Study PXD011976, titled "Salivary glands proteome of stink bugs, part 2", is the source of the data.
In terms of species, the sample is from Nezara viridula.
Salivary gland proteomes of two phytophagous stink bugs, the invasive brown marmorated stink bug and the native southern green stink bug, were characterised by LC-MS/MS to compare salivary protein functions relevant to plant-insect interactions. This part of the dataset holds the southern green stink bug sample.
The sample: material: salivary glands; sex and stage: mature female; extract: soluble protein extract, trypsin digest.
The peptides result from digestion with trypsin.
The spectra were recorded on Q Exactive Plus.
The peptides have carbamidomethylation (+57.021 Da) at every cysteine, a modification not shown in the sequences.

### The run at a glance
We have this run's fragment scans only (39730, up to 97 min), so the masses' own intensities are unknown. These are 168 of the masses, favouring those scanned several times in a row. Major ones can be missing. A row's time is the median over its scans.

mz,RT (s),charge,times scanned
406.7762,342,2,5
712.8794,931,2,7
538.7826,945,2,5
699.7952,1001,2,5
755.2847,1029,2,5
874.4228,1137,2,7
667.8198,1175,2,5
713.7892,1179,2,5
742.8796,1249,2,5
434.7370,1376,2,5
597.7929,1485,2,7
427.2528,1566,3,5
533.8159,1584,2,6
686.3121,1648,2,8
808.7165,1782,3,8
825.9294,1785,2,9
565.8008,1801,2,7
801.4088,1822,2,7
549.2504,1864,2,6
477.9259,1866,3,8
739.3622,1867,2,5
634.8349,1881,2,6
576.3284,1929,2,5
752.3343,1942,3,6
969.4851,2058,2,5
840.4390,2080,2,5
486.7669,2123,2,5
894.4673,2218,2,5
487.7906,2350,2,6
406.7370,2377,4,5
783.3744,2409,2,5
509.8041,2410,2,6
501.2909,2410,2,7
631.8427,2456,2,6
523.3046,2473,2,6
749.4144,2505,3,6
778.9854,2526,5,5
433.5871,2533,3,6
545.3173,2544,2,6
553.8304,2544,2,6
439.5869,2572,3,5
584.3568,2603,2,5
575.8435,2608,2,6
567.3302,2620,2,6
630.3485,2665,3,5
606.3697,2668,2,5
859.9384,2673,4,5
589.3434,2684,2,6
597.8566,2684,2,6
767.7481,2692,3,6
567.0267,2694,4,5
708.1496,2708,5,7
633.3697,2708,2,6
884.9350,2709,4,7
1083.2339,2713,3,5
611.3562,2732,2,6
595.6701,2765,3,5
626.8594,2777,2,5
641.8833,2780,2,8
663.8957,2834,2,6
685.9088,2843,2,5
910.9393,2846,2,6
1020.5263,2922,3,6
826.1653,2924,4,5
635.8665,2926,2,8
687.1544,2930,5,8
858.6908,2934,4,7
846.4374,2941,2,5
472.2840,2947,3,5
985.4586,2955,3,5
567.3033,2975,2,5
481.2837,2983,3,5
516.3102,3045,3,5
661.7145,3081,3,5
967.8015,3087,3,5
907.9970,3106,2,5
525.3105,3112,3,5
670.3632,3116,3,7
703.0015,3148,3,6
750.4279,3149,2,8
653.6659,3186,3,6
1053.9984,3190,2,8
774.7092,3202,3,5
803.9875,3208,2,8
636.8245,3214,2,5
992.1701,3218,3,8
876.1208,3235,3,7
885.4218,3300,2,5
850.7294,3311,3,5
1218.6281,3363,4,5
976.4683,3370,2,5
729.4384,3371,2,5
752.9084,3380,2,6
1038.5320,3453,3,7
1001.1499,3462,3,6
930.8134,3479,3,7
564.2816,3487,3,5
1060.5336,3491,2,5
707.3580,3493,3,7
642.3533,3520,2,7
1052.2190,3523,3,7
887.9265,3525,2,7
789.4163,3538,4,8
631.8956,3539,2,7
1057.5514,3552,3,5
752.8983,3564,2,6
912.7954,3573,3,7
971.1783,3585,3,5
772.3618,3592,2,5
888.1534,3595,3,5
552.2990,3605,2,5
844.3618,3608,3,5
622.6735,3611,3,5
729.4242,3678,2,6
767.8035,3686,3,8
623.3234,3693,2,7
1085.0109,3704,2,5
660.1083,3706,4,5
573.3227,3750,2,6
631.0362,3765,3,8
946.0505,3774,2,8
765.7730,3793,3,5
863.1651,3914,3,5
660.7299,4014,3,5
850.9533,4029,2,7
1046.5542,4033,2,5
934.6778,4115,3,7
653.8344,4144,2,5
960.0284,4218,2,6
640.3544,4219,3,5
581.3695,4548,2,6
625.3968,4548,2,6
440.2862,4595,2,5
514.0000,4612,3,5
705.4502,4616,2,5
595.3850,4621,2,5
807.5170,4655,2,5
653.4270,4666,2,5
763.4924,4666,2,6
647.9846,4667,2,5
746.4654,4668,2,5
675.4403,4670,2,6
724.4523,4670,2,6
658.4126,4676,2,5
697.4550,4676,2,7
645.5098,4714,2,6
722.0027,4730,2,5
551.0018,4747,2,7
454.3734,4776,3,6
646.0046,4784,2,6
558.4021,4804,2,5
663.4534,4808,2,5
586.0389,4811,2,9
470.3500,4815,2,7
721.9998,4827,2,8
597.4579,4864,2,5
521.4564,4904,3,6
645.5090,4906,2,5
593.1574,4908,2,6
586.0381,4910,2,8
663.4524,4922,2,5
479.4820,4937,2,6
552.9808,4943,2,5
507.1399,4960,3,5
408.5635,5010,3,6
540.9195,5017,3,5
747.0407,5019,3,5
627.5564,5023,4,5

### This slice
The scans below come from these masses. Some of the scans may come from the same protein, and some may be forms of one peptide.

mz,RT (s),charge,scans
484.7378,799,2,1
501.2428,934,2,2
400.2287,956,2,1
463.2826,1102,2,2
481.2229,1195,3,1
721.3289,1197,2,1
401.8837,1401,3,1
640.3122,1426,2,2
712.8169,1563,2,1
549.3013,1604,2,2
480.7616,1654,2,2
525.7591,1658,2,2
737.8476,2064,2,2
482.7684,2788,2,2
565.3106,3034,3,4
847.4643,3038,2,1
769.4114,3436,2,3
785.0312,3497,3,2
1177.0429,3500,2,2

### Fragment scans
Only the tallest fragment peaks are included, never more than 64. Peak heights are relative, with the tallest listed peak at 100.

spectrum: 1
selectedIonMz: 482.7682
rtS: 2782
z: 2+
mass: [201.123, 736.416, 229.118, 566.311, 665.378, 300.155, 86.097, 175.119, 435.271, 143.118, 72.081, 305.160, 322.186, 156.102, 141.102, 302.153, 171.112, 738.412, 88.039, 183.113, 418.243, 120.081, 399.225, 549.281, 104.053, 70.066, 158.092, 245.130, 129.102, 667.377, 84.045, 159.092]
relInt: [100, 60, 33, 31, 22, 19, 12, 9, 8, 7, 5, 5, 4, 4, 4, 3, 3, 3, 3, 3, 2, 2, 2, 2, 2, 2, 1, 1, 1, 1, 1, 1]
Ions assigned: y1 +R at 175.12 | y2 +F at 322.19 | y3 +L at 435.27 | y4 +M at 566.31 | y5 +V at 665.38 | y6 +A at 736.42 | b2 +DI at 229.12 | b3 +A at 300.16 | b4 +V at 399.23 | y1-NH3 at 158.09 | y2-NH3 at 305.16 | y3-NH3 at 418.24 | y4-NH3 at 549.28 | a1 at 88.04 | a2 at 201.12 | AV-CO internal at 143.12 | AV internal at 171.11 | ML internal at 245.13 | AVM internal at 302.15 | V immonium at 72.08 | L/I immonium at 86.10 | M immonium at 104.05 | F immonium at 120.08
Best hit: DIAVMLFR
Estimated confidence: very strong
Runners-up: none found

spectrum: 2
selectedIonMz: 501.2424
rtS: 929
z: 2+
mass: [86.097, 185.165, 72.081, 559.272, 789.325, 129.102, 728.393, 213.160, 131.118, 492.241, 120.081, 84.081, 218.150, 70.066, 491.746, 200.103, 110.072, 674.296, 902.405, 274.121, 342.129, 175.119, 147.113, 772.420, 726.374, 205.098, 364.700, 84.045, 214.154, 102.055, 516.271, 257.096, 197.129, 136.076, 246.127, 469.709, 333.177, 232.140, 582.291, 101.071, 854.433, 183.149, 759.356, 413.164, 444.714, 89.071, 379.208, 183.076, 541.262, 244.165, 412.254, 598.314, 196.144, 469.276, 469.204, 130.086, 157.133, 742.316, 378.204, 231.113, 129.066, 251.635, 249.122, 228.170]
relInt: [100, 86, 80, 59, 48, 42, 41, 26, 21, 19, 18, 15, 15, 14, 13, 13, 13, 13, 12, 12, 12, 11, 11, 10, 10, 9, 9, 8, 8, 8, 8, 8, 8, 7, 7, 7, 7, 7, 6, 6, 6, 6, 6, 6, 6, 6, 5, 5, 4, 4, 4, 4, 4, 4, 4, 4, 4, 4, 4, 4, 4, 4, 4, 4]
Ions assigned: y1 +K at 147.11 | y2 +A at 218.15 | y3 +D at 333.18 | y5 +PE at 559.27 | y6 +D at 674.30 | y7 +D at 789.33 | y8 +L at 902.41 | b2 +VL at 213.16 | y1-H2O at 129.10 | y1-NH3 at 130.09 | y5-H2O at 541.26 | a2 at 185.17 | parent-H2O++ at 492.24 | DPE internal at 342.13 | PEDA internal at 413.16 | P immonium at 70.07 | V immonium at 72.08 | E-H2O immonium at 84.05 | K-NH3 immonium at 84.08 | L/I immonium at 86.10 | E immonium at 102.06
Best hit: VLDDPEDAK
Estimated confidence: very strong
Runners-up: none found

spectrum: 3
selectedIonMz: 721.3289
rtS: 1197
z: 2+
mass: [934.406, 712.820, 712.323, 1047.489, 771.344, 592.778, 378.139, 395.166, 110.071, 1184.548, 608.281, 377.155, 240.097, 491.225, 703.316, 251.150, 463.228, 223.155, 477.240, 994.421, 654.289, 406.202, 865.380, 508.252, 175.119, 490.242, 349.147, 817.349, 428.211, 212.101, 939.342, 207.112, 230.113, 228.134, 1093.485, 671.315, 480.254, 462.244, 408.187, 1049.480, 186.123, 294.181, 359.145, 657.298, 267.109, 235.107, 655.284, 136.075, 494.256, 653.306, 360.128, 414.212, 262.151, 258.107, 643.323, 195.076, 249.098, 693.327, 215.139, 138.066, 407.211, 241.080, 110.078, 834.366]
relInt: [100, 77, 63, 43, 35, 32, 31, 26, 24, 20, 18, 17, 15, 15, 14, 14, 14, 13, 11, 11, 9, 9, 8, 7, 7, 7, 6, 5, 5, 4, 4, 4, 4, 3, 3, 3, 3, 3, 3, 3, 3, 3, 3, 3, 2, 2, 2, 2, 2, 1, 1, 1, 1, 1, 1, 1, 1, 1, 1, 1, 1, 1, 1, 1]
Ions assigned: y1 +R at 175.12 | y2 +S at 262.15 | y4 +GS at 406.20 | y5 +A at 477.24 | y6 +M at 608.28 | y7 +Y at 771.34 | y8 +Y at 934.41 | y9 +I at 1047.49 | y10 +H at 1184.55 | y10++ at 592.78 | y11++ +E at 657.30 | b2 +QE at 258.11 | b3 +H at 395.17 | b4 +I at 508.25 | b5 +Y at 671.32 | b2-H2O at 240.10 | b2-NH3 at 241.08 | b3-H2O at 377.16 | b3-NH3 at 378.14 | b4-H2O at 490.24 | b4-NH3 at 491.23 | b5-H2O at 653.31 | b5-NH3 at 654.29 | b6-NH3 at 817.35 | a2 at 230.11 | a4 at 480.25 | a5 at 643.32 | parent-H2O++ at 712.32 | parent-NH3++ at 712.82 | HI-CO internal at 223.16 | EH-H2O internal at 249.10 | HI internal at 251.15 | EH internal at 267.11 | HIY internal at 414.21 | H immonium at 110.07 | Y immonium at 136.08
Best hit: QEHIYYMAGSSR
Estimated confidence: very strong
Runners-up: none found

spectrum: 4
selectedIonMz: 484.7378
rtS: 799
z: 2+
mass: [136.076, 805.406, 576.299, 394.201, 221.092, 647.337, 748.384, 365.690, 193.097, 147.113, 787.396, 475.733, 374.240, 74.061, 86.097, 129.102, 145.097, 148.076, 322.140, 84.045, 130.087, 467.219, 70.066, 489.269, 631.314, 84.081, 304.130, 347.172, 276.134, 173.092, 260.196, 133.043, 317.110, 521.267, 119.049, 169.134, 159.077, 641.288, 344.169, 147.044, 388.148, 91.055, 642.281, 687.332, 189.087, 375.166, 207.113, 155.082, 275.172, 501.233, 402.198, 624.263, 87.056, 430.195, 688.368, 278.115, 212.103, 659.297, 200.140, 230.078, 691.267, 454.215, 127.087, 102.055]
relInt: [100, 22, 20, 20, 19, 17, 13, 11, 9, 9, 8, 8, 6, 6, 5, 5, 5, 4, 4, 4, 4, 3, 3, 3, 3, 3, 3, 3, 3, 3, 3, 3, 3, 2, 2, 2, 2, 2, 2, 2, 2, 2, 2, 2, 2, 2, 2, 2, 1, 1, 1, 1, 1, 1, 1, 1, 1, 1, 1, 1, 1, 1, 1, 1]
Ions assigned: y1 +K at 147.11 | y2 +I at 260.20 | y3 +N at 374.24 | y4 +D at 489.27 | y5 +S at 576.30 | y6 +A at 647.34 | y7 +T at 748.38 | y8 +G at 805.41 | b2 +YG at 221.09 | b3 +T at 322.14 | y1-H2O at 129.10 | y1-NH3 at 130.09 | y7-H2O++ at 365.69 | y8-H2O at 787.40 | y8-H2O++ at 394.20 | b3-H2O at 304.13 | b4-H2O at 375.17 | b7-H2O at 691.27 | a2 at 193.10 | parent-H2O++ at 475.73 | TA-CO internal at 145.10 | TA-H2O internal at 155.08 | GT internal at 159.08 | TA internal at 173.09 | DN internal at 230.08 | SDN internal at 317.11 | ASDN internal at 388.15 | SDNI internal at 430.20 | T immonium at 74.06 | K-NH3 immonium at 84.08 | L/I immonium at 86.10 | N immonium at 87.06 | Y immonium at 136.08
Best hit: YGTASDNIK
Estimated confidence: very strong
Runners-up: none found

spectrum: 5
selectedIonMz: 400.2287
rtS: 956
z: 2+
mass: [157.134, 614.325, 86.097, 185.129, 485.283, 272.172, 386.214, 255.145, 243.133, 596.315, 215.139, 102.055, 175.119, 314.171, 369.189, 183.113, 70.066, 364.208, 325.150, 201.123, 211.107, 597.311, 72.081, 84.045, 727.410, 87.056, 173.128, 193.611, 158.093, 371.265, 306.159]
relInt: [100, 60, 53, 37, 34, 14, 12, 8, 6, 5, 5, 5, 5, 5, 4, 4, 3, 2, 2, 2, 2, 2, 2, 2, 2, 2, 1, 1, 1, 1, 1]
Ions assigned: y1 +R at 175.12 | y2 +P at 272.17 | y3 +N at 386.21 | y4 +V at 485.28 | y5 +E at 614.33 | y6 +L at 727.41 | y6++ at 364.21 | b2 +AL at 185.13 | b3 +E at 314.17 | y1-NH3 at 158.09 | y2-NH3 at 255.15 | y3-NH3 at 369.19 | y5-H2O at 596.32 | a2 at 157.13 | LE-CO internal at 215.14 | LE internal at 243.13 | P immonium at 70.07 | V immonium at 72.08 | E-H2O immonium at 84.05 | L/I immonium at 86.10 | N immonium at 87.06 | E immonium at 102.06
Best hit: ALEVNPR picked at isotope +1
Estimated confidence: very strong
Runners-up: none found

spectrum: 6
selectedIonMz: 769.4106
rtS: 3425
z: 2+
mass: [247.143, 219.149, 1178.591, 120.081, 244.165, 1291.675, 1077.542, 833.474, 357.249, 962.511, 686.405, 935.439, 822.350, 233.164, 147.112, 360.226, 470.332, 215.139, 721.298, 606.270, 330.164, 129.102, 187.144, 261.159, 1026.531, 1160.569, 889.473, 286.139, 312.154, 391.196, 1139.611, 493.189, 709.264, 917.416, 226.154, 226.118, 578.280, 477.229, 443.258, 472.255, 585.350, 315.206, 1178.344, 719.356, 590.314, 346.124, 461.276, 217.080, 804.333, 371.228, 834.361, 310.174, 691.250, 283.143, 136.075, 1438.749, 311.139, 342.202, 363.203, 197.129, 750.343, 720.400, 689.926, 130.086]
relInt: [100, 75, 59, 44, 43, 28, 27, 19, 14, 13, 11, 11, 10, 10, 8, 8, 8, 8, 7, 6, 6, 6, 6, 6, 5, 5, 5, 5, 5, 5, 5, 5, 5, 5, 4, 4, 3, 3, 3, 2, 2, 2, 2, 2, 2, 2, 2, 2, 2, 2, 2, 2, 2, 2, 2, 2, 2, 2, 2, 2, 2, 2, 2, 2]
Ions assigned: y1 +K at 147.11 | y2 +P at 244.17 | y3 +L at 357.25 | y4 +L at 470.33 | y6 +TD at 686.41 | y7 +F at 833.47 | y8 +E at 962.51 | y9 +D at 1077.54 | y10 +T at 1178.59 | y11 +I at 1291.68 | y12 +F at 1438.75 | b2 +VF at 247.14 | b3 +I at 360.23 | b4 +T at 461.28 | y1-H2O at 129.10 | y1-NH3 at 130.09 | y2-H2O at 226.15 | a2 at 219.15 | IT-CO internal at 187.14 | IT-H2O internal at 197.13 | IT internal at 215.14 | TD internal at 217.08 | FI-CO internal at 233.16 | FI internal at 261.16 | ITD-H2O internal at 312.15 | ITD internal at 330.16 | DLL internal at 342.20 | TDE internal at 346.12 | TDEF internal at 493.19 | F immonium at 120.08
Best hit: VFITDEFTDLLPK
Estimated confidence: very strong
Runners-up: none found

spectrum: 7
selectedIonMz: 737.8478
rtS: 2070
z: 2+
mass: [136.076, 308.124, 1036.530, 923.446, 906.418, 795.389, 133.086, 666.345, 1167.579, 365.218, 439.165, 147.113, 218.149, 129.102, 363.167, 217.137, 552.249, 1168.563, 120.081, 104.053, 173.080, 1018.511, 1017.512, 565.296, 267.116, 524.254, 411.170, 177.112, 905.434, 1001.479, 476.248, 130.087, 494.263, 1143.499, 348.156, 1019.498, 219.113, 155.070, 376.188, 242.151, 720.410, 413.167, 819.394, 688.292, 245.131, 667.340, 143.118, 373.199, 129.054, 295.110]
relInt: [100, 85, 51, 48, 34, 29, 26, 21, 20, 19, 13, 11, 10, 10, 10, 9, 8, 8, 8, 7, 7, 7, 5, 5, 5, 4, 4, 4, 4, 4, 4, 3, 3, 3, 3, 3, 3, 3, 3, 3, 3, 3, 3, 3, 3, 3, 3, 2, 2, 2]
Ions assigned: y1 +K at 147.11 | y2 +A at 218.15 | y3 +F at 365.22 | y4 +E at 494.26 | y5 +A at 565.30 | y6 +T at 666.35 | y7 +E at 795.39 | y8 +Q at 923.45 | y9 +L at 1036.53 | y10 +M at 1167.58 | b3 +SGY at 308.12 | b4 +M at 439.17 | b5 +L at 552.25 | y1-H2O at 129.10 | y1-NH3 at 130.09 | y4-H2O at 476.25 | y8-H2O at 905.43 | y8-NH3 at 906.42 | y9-H2O at 1018.51 | y9-NH3 at 1019.50 | a4 at 411.17 | a5 at 524.25 | ML-CO internal at 217.14 | FA internal at 219.11 | LQ internal at 242.15 | ML internal at 245.13 | YM-CO internal at 267.12 | YM internal at 295.11 | AEF internal at 348.16 | M immonium at 104.05 | F immonium at 120.08 | Y immonium at 136.08
Best hit: SGYMLQETAEFAK
Estimated confidence: very strong
Runners-up: none found

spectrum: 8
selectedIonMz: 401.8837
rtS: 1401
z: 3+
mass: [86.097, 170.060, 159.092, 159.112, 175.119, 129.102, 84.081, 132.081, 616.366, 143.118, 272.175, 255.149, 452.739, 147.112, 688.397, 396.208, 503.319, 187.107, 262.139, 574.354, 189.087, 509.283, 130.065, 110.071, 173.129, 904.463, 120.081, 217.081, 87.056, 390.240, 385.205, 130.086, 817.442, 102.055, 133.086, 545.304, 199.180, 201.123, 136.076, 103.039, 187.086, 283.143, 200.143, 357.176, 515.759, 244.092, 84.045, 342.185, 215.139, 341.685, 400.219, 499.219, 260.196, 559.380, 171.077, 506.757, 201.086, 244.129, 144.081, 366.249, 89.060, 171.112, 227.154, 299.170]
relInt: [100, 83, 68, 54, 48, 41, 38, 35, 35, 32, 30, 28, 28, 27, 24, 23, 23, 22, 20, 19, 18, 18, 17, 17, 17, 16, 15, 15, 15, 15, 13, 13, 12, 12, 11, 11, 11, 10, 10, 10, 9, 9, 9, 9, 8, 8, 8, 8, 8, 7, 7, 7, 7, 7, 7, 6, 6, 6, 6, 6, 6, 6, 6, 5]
Ions assigned: y1 +K at 147.11 | y2 +D at 262.14 | y4 +LK at 503.32 | y5 +A at 574.35 | y6 +N at 688.40 | y7 +E at 817.44 | y8 +S at 904.46 | y8++ at 452.74 | y9++ +L at 509.28 | y1-H2O at 129.10 | y1-NH3 at 130.09 | y2-H2O at 244.13 | y3-NH3++ at 187.11 | y7-H2O++ at 400.22 | a2 at 272.18 | parent-NH3+++ at 396.21 | NAL internal at 299.17 | E-H2O immonium at 84.05 | K-NH3 immonium at 84.08 | L/I immonium at 86.10 | N immonium at 87.06 | E immonium at 102.06 | W immonium at 159.09
Best hit: WLSENALKDK
Estimated confidence: very strong
Runners-up: none found

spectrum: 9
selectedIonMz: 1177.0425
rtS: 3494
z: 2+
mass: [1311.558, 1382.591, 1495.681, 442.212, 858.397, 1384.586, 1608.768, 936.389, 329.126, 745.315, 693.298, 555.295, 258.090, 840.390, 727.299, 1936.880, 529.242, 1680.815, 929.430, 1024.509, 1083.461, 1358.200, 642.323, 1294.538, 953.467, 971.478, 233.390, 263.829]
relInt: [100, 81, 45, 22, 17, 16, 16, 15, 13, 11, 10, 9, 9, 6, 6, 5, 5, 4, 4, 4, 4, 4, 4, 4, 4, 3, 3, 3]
Ions assigned: y6 at 693.30 | y8 +GW at 936.39 | y9 +F at 1083.46 | y11 +PM at 1311.56 | y12 +A at 1382.59 | y13 +I at 1495.68 | y14 +L at 1608.77 | y15++ +A at 840.39 | y17 +PC at 1936.88 | b7 at 745.32 | b8 +L at 858.40 | b9 +I at 971.48 | y11-NH3 at 1294.54 | b7-H2O at 727.30 | b9-H2O at 953.47 | b10-H2O at 1024.51 | PC internal at 258.09 | PCA internal at 329.13 | PCAL internal at 442.21 | PCALI internal at 555.30
Best hit: LTDSPCALIAPMFGWSGNMER
Estimated confidence: strong
Runners-up: none found

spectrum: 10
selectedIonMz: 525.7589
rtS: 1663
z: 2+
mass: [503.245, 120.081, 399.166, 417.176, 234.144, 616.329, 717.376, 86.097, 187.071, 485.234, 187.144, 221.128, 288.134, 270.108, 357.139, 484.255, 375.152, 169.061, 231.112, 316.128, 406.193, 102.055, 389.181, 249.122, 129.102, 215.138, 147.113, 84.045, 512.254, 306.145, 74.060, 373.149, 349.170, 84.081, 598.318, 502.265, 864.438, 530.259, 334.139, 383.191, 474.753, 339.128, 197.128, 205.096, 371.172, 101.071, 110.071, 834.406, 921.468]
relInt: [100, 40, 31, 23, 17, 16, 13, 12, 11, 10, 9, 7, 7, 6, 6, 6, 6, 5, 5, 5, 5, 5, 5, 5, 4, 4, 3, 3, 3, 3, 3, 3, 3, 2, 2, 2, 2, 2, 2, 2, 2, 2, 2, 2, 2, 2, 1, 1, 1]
Ions assigned: y1 +K at 147.11 | y2 +S at 234.14 | y3 +D at 349.17 | y4 +G at 406.19 | y5 +P at 503.25 | y6 +L at 616.33 | y7 +T at 717.38 | y8 +F at 864.44 | y9 +G at 921.47 | b2 +EG at 187.07 | b3 +F at 334.14 | y1-H2O at 129.10 | y5-H2O at 485.23 | y6-H2O at 598.32 | b2-H2O at 169.06 | b3-H2O at 316.13 | b4-H2O at 417.18 | b5-H2O at 530.26 | a1 at 102.06 | a3 at 306.15 | TL-CO internal at 187.14 | TL-H2O internal at 197.13 | GF internal at 205.10 | TL internal at 215.14 | FT-CO internal at 221.13 | FT-H2O internal at 231.11 | FT internal at 249.12 | PGD internal at 270.11 | PGDS internal at 357.14 | LPGD internal at 383.19 | T immonium at 74.06 | E-H2O immonium at 84.05 | K-NH3 immonium at 84.08 | L/I immonium at 86.10 | F immonium at 120.08
Best hit: EGFTLPGDSK
Estimated confidence: very strong
Runners-up: none found

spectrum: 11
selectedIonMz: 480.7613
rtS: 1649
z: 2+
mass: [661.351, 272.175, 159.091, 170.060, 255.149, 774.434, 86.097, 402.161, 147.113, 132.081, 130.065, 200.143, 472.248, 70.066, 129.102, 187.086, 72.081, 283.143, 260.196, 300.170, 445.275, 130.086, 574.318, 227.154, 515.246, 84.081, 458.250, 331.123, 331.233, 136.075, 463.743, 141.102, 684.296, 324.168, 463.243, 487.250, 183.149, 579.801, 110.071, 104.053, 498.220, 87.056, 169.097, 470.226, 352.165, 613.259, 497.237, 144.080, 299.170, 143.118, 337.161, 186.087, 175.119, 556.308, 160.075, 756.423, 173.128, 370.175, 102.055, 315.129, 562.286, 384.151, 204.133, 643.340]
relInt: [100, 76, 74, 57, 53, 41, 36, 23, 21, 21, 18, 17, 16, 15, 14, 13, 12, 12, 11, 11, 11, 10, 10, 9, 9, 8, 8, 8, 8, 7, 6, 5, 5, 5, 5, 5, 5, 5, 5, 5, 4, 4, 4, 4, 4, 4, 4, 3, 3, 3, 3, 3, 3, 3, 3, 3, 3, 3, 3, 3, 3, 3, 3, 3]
Against scan 8, this peptide measures about 243.12 Da lighter. Recurring here: scan 8's y1. Shifted by that mass: scan 8's y4 to 260.20 (y2 here), y5 to 331.23 (y3 here), y6 to 445.28 (y4 here), y7 to 574.32 (y5 here), y8 to 661.35 (y6 here).
Ions assigned: y1 +K at 147.11 | y2 +L at 260.20 | y3 +A at 331.23 | y4 +N at 445.28 | y5 +E at 574.32 | y6 +S at 661.35 | y7 +L at 774.43 | b2 +WL at 300.17 | y1-H2O at 129.10 | y1-NH3 at 130.09 | y5-H2O at 556.31 | y6-H2O at 643.34 | y7-H2O at 756.42 | b5-NH3 at 613.26 | b6-NH3 at 684.30 | a2 at 272.18 | parent-NH3++ at 472.25 | NA internal at 186.09 | NAL internal at 299.17 | ENA internal at 315.13 | SEN internal at 331.12 | SENA internal at 402.16 | K-NH3 immonium at 84.08 | L/I immonium at 86.10 | N immonium at 87.06 | E immonium at 102.06 | W immonium at 159.09
Best hit: WLSENALK
Estimated confidence: very strong
Runners-up: none found

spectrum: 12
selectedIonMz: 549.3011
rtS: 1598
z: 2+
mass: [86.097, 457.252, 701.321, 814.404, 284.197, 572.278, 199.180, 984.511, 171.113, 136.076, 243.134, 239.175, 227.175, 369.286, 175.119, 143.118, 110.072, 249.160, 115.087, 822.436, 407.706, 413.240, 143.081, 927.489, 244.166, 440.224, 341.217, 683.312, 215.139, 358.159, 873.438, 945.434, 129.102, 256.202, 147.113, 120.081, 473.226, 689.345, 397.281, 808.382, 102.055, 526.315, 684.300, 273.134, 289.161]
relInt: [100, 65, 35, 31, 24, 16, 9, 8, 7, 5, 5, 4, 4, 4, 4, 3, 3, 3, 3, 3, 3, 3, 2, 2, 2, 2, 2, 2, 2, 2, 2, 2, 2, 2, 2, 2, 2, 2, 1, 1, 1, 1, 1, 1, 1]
Ions assigned: y1 +R at 175.12 | y2 +N at 289.16 | y4 +PA at 457.25 | y5 +D at 572.28 | y6 +E at 701.32 | y7 +I at 814.40 | y7++ at 407.71 | y8 +I at 927.49 | y9 +G at 984.51 | b2 +LG at 171.11 | b3 +I at 284.20 | b4 +I at 397.28 | y4-NH3 at 440.22 | y6-H2O at 683.31 | y6-NH3 at 684.30 | a2 at 143.12 | a3 at 256.20 | a4 at 369.29 | II-CO internal at 199.18 | IE-CO internal at 215.14 | II internal at 227.18 | IE internal at 243.13 | IED internal at 358.16 | GIIE internal at 413.24 | L/I immonium at 86.10 | E immonium at 102.06
Best hit: LGIIEDPANR
Estimated confidence: very strong
Runners-up: none found

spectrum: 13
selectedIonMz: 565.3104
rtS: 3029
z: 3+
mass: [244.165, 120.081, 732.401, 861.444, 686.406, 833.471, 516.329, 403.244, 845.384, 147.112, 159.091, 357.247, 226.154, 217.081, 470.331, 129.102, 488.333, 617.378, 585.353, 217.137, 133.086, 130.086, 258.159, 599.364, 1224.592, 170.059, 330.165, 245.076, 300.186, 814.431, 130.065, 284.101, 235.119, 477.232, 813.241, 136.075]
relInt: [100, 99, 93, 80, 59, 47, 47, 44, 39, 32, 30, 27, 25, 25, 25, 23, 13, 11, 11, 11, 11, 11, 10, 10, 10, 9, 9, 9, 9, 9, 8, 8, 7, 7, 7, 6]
Against scan 6, this peptide measures about 156.10 Da heavier. The peaks in common include that scan's y1, y2, y3, y4, y6 and y7. Moved by the same mass: that scan's b2 to 403.24 (b3 here), b3 to 516.33 (b4 here), b4 to 617.38 (b5 here).
Ions assigned: y1 +K at 147.11 | y2 +P at 244.17 | y3 +L at 357.25 | y4 +L at 470.33 | y5 +D at 585.35 | y6 +T at 686.41 | y7 +F at 833.47 | b3 +RVF at 403.24 | b4 +I at 516.33 | b5 +T at 617.38 | b6 +D at 732.40 | b7 +E at 861.44 | b10 +FTD at 1224.59 | y1-H2O at 129.10 | y1-NH3 at 130.09 | y2-H2O at 226.15 | b2-NH3++ at 120.08 | b5-H2O at 599.36 | b5-H2O++ at 300.19 | a4 at 488.33 | TD internal at 217.08 | DE internal at 245.08 | ITD internal at 330.17 | FITD internal at 477.23
Best hit: RVFITDEFTDLLPK
Estimated confidence: very strong
Runners-up: none found

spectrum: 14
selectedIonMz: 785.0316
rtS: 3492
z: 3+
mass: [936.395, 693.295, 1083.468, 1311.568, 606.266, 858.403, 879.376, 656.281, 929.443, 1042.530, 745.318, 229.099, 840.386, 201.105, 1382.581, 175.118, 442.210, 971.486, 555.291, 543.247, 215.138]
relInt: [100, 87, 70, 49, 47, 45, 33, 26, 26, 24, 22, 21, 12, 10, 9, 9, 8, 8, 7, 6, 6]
Same neutral mass as scan 9, at another charge and at about the same time. Shared peaks include scan 9's b7, b8, b9, y6, y8, y9, y11 and y12.
Ions assigned: y1 +R at 175.12 | y5 at 606.27 | y6 +S at 693.30 | y7 +W at 879.38 | y8 +G at 936.40 | y9 +F at 1083.47 | y11 +PM at 1311.57 | y11++ at 656.28 | y12 +A at 1382.58 | b2 +LT at 215.14 | b7 at 745.32 | b8 +L at 858.40 | b9 +I at 971.49 | b10 +A at 1042.53 | b8-H2O at 840.39 | PM-CO internal at 201.11 | PM internal at 229.10 | PCAL internal at 442.21 | PCALI internal at 555.29
Best hit: LTDSPCALIAPMFGWSGNMER
Estimated confidence: very strong
Runners-up: none found

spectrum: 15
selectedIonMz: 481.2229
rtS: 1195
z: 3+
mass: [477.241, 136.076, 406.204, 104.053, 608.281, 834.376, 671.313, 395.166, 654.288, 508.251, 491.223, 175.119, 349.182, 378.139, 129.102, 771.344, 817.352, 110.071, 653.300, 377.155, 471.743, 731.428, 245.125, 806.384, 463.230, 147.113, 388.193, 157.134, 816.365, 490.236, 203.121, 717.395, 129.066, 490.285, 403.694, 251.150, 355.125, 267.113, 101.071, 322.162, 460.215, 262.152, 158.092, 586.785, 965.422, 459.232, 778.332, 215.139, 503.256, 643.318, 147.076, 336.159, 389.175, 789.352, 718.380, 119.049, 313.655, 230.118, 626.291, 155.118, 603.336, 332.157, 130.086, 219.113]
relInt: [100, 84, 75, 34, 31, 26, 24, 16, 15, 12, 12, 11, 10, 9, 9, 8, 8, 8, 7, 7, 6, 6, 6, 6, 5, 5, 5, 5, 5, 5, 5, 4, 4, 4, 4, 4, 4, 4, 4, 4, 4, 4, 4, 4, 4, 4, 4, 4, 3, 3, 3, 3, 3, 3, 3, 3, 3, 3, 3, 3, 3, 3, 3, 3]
The same neutral mass as scan 3, in a different charge state and at about the same time. Shared peaks include scan 3's b4, b5, y1, y2, y4, y5, y6 and y7.
Ions assigned: y1 +R at 175.12 | y2 +S at 262.15 | y3 +S at 349.18 | y4 +G at 406.20 | y5 +A at 477.24 | y6 +M at 608.28 | y7 +Y at 771.34 | b3 +QEH at 395.17 | b4 +I at 508.25 | b5 +Y at 671.31 | b5++ at 336.16 | b6 +Y at 834.38 | b7 +M at 965.42 | y1-NH3 at 158.09 | y2-NH3 at 245.13 | y3-NH3 at 332.16 | y4-H2O at 388.19 | y4-NH3 at 389.18 | y5-H2O at 459.23 | y5-NH3 at 460.22 | y5-H2O++ at 230.12 | b3-H2O at 377.16 | b3-NH3 at 378.14 | b4-H2O at 490.24 | b4-NH3 at 491.22 | b5-H2O at 653.30 | b5-NH3 at 654.29 | b6-H2O at 816.37 | b6-NH3 at 817.35 | a1 at 101.07 | a5 at 643.32 | a6 at 806.38 | AG internal at 129.07 | HI internal at 251.15 | M immonium at 104.05 | H immonium at 110.07 | Y immonium at 136.08
Best hit: QEHIYYMAGSSR
Estimated confidence: very strong
Runners-up: none found

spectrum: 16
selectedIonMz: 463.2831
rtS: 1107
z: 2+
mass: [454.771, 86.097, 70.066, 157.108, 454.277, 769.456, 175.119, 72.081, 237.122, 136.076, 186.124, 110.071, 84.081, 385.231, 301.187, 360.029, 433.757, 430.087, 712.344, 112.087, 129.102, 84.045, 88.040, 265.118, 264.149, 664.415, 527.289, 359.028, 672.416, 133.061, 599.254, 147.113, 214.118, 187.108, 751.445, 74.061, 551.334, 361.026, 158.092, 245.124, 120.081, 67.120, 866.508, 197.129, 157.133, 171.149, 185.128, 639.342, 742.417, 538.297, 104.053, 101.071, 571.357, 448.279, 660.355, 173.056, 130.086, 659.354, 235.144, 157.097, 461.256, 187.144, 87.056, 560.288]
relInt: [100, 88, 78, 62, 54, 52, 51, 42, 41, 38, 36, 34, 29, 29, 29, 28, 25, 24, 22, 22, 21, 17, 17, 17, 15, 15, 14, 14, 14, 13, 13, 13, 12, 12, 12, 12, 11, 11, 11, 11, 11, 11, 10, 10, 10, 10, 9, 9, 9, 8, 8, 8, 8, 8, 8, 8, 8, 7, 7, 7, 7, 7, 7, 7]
Ions assigned: y1 +R at 175.12 | y7 at 769.46 | y7++ at 385.23 | b7 at 751.45 | y1-H2O at 157.11 | y1-NH3 at 158.09 | parent-H2O++ at 454.28 | parent-NH3++ at 454.77 | P immonium at 70.07 | V immonium at 72.08 | L/I immonium at 86.10 | D immonium at 88.04 | R-NH3 immonium at 112.09
Best hit: RPGVDIIR
Estimated confidence: very weak
Runners-up: none found

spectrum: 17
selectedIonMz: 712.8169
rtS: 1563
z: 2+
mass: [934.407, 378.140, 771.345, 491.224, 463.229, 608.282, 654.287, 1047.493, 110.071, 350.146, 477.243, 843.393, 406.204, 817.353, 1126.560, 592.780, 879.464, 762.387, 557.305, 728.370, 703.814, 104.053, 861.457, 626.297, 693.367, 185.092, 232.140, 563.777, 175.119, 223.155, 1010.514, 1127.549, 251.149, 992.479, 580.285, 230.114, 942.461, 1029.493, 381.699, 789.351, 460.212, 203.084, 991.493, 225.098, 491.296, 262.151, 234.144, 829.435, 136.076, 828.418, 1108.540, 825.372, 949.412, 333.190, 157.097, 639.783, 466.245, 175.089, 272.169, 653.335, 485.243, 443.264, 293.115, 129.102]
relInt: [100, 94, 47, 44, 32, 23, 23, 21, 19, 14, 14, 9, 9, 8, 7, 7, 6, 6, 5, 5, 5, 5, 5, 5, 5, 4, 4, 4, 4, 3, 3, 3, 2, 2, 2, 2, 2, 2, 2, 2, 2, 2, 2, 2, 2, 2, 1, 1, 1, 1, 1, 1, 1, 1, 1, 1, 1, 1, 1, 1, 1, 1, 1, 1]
Compared with scan 3, this peptide measures about 17.02 Da lighter. Recurring here: that scan's y2, y4, y5, y6, y7, y8, y9 and y10++. Moved by the same mass: scan 3's b3 to 378.14, b4 to 491.22, b5 to 654.29.
Ions assigned: y1 +R at 175.12 | y2 +S at 262.15 | y4 +GS at 406.20 | y5 +A at 477.24 | y6 +M at 608.28 | y7 +Y at 771.35 | y8 +Y at 934.41 | y9 +I at 1047.49 | y10++ +H at 592.78 | b3 +[-17.0265]-QEH at 378.14 | b4 +I at 491.22 | b5 +Y at 654.29 | b6 +Y at 817.35 | y5-NH3 at 460.21 | a3 at 350.15 | a4 at 463.23 | a5 at 626.30 | a6 at 789.35 | parent-H2O++ at 703.81 | MA-CO internal at 175.09 | MA internal at 203.08 | HI-CO internal at 223.16 | HI internal at 251.15 | M immonium at 104.05 | H immonium at 110.07 | Y immonium at 136.08
Best hit: [-17.0265]-QEHIYYMAGSSR
Estimated confidence: very strong
Runners-up: none found

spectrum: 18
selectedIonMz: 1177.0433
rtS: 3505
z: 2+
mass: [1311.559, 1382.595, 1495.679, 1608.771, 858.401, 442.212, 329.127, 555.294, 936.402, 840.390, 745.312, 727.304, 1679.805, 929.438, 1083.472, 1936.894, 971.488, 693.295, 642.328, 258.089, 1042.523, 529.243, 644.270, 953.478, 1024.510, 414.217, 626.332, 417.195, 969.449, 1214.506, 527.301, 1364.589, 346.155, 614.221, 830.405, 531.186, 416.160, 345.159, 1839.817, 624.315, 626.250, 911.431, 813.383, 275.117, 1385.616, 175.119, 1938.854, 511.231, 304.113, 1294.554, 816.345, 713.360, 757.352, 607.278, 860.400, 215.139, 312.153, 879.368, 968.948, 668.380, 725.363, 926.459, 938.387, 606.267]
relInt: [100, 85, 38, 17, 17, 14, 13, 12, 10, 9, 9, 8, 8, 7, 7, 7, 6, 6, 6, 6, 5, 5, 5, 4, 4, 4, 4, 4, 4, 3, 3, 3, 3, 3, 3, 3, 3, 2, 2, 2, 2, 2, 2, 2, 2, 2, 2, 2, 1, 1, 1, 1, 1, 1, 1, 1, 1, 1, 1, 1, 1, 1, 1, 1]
The same neutral mass as scan 14, at another charge and at about the same time. Shared peaks include that scan's y1, y5, y6, y7, y8, y9, y11 and y12.
Ions assigned: y1 +R at 175.12 | y5 at 606.27 | y6 +S at 693.30 | y7 +W at 879.37 | y8 +G at 936.40 | y9 +F at 1083.47 | y10 +M at 1214.51 | y11 +P at 1311.56 | y12 +A at 1382.60 | y13 +I at 1495.68 | y14 +L at 1608.77 | y15 +A at 1679.81 | y15++ at 840.39 | y16 +C at 1839.82 | y17 +P at 1936.89 | y17++ at 968.95 | b2 +LT at 215.14 | b4 +DS at 417.20 | b7 +PCA at 745.31 | b8 +L at 858.40 | b9 +I at 971.49 | b10 +A at 1042.52 | y11-NH3 at 1294.55 | y12-H2O at 1364.59 | y16-H2O++ at 911.43 | b3-H2O at 312.15 | b7-H2O at 727.30 | b9-H2O at 953.48 | b10-H2O at 1024.51 | a8 at 830.41 | PC internal at 258.09 | TDS internal at 304.11 | PCA internal at 329.13 | CAL internal at 345.16 | SPCA internal at 416.16 | PCAL internal at 442.21 | PCALI internal at 555.29 | PCALIA internal at 626.33
Best hit: LTDSPCALIAPMFGWSGNMER
Estimated confidence: very strong
Runners-up: none found

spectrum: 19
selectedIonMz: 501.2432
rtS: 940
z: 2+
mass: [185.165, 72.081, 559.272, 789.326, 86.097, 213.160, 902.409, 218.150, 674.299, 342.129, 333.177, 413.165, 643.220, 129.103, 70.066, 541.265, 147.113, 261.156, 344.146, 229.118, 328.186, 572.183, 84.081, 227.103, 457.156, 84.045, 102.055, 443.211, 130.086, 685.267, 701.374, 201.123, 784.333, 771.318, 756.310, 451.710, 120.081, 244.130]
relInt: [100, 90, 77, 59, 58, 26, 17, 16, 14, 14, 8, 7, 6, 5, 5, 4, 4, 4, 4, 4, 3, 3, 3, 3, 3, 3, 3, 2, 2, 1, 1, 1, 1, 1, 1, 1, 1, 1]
Same precursor as scan 2 and at about the same time. Recurring here: scan 2's b2, y1, y2, y3, y5, y6, y7 and y8.
Ions assigned: y1 +K at 147.11 | y2 +A at 218.15 | y3 +D at 333.18 | y5 +PE at 559.27 | y6 +D at 674.30 | y7 +D at 789.33 | y8 +L at 902.41 | y8++ at 451.71 | b2 +VL at 213.16 | b3 +D at 328.19 | b4 +D at 443.21 | b7 +PED at 784.33 | y1-H2O at 129.10 | y1-NH3 at 130.09 | y2-NH3 at 201.12 | y5-H2O at 541.27 | y7-H2O at 771.32 | a2 at 185.17 | PE internal at 227.10 | LD internal at 229.12 | DPE internal at 342.13 | LDD internal at 344.15 | PEDA internal at 413.17 | DDPE internal at 457.16 | P immonium at 70.07 | V immonium at 72.08 | E-H2O immonium at 84.05 | K-NH3 immonium at 84.08 | L/I immonium at 86.10 | E immonium at 102.06
Best hit: VLDDPEDAK
Estimated confidence: very strong
Runners-up: none found

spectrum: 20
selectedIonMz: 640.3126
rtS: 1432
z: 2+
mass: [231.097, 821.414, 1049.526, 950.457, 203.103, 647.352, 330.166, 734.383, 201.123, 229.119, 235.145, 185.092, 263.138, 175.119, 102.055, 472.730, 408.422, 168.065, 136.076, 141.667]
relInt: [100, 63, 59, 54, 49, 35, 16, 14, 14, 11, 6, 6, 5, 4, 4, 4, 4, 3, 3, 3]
Ions assigned: y1 +R at 175.12 | y5 at 647.35 | y6 +S at 734.38 | y7 +S at 821.41 | y8 +E at 950.46 | y9 +V at 1049.53 | b2 +TE at 231.10 | b3 +V at 330.17 | a2 at 203.10 | SP internal at 185.09 | EV-CO internal at 201.12 | EV internal at 229.12 | E immonium at 102.06
Best hit: TEVESSPFVER
Estimated confidence: very strong
Runners-up: none found

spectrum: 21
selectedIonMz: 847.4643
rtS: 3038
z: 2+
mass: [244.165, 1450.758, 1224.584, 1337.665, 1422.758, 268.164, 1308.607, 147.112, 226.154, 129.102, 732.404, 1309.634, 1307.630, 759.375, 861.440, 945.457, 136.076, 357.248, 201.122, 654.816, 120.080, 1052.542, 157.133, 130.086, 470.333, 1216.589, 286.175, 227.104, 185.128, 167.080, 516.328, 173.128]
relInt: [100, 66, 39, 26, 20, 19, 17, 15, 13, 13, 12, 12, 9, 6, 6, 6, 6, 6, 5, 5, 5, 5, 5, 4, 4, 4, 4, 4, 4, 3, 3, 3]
The same neutral mass as scan 13, in a different charge state and at about the same time. The peaks in common include scan 13's b4, b6, b7, b10, y1, y2, y3 and y4.
Ions assigned: y1 +K at 147.11 | y2 +P at 244.17 | y3 +L at 357.25 | y4 +L at 470.33 | b4 at 516.33 | b6 +TD at 732.40 | b7 +E at 861.44 | b10 +FTD at 1224.58 | b11 +L at 1337.67 | b12 +L at 1450.76 | y1-H2O at 129.10 | y1-NH3 at 130.09 | y2-H2O at 226.15 | a12 at 1422.76 | F immonium at 120.08
Best hit: RVFITDEFTDLLPK
Estimated confidence: very strong
Runners-up: none found

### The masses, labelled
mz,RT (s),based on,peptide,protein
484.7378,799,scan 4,YGTASDNIK,Heat shock protein 83 (A0A9P0H114)
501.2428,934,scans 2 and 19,VLDDPEDAK,Heat shock protein 83 (A0A9P0H114)
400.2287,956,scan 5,ALEVNPR picked at isotope +1,Heat shock protein 83 (A0A9P0H114)
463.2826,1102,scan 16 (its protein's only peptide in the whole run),RPGVDIIR (only a guess),"Tyrosine-protein kinase (A0A9P0MPK6), if the peptide is right (rests on one peptide)"
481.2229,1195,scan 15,QEHIYYMAGSSR,Heat shock protein 83 (A0A9P0H114)
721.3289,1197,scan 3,QEHIYYMAGSSR,Heat shock protein 83 (A0A9P0H114)
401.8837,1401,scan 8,WLSENALKDK,Heat shock protein 83 (A0A9P0H114)
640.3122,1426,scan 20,TEVESSPFVER,Heat shock protein 83 (A0A9P0H114)
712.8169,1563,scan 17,[-17.0265]-QEHIYYMAGSSR,Heat shock protein 83 (A0A9P0H114)
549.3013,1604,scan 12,LGIIEDPANR,Heat shock protein 83 (A0A9P0H114)
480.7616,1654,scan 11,WLSENALK,Heat shock protein 83 (A0A9P0H114)
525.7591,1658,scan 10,EGFTLPGDSK,Heat shock protein 83 (A0A9P0H114)
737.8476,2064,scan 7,SGYMLQETAEFAK,Heat shock protein 83 (A0A9P0H114)
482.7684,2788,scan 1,DIAVMLFR,Heat shock protein 83 (A0A9P0H114)
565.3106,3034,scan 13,RVFITDEFTDLLPK,Heat shock protein 83 (A0A9P0H114)
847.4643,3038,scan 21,RVFITDEFTDLLPK,Heat shock protein 83 (A0A9P0H114)
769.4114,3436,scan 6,VFITDEFTDLLPK,Heat shock protein 83 (A0A9P0H114)
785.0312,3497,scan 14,LTDSPCALIAPMFGWSGNMER,Heat shock protein 83 (A0A9P0H114)
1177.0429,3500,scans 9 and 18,LTDSPCALIAPMFGWSGNMER,Heat shock protein 83 (A0A9P0H114)

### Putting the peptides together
- Scans 1, 2, 3, 4, 5, 6, 7, 8, 9, 10, 11, 12, 13, 14, 15, 17, 18, 19, 20 and 21: 14 peptides of Heat shock protein 83 (NEZAVI_LOCUS5334, A0A9P0H114). These scans cover residues 394-402, 407-420, 485-494, 526-548, 585-594, 609-618, 628-648, 672-678, 689-697, 700-707 and 713-725 of its 778 residues.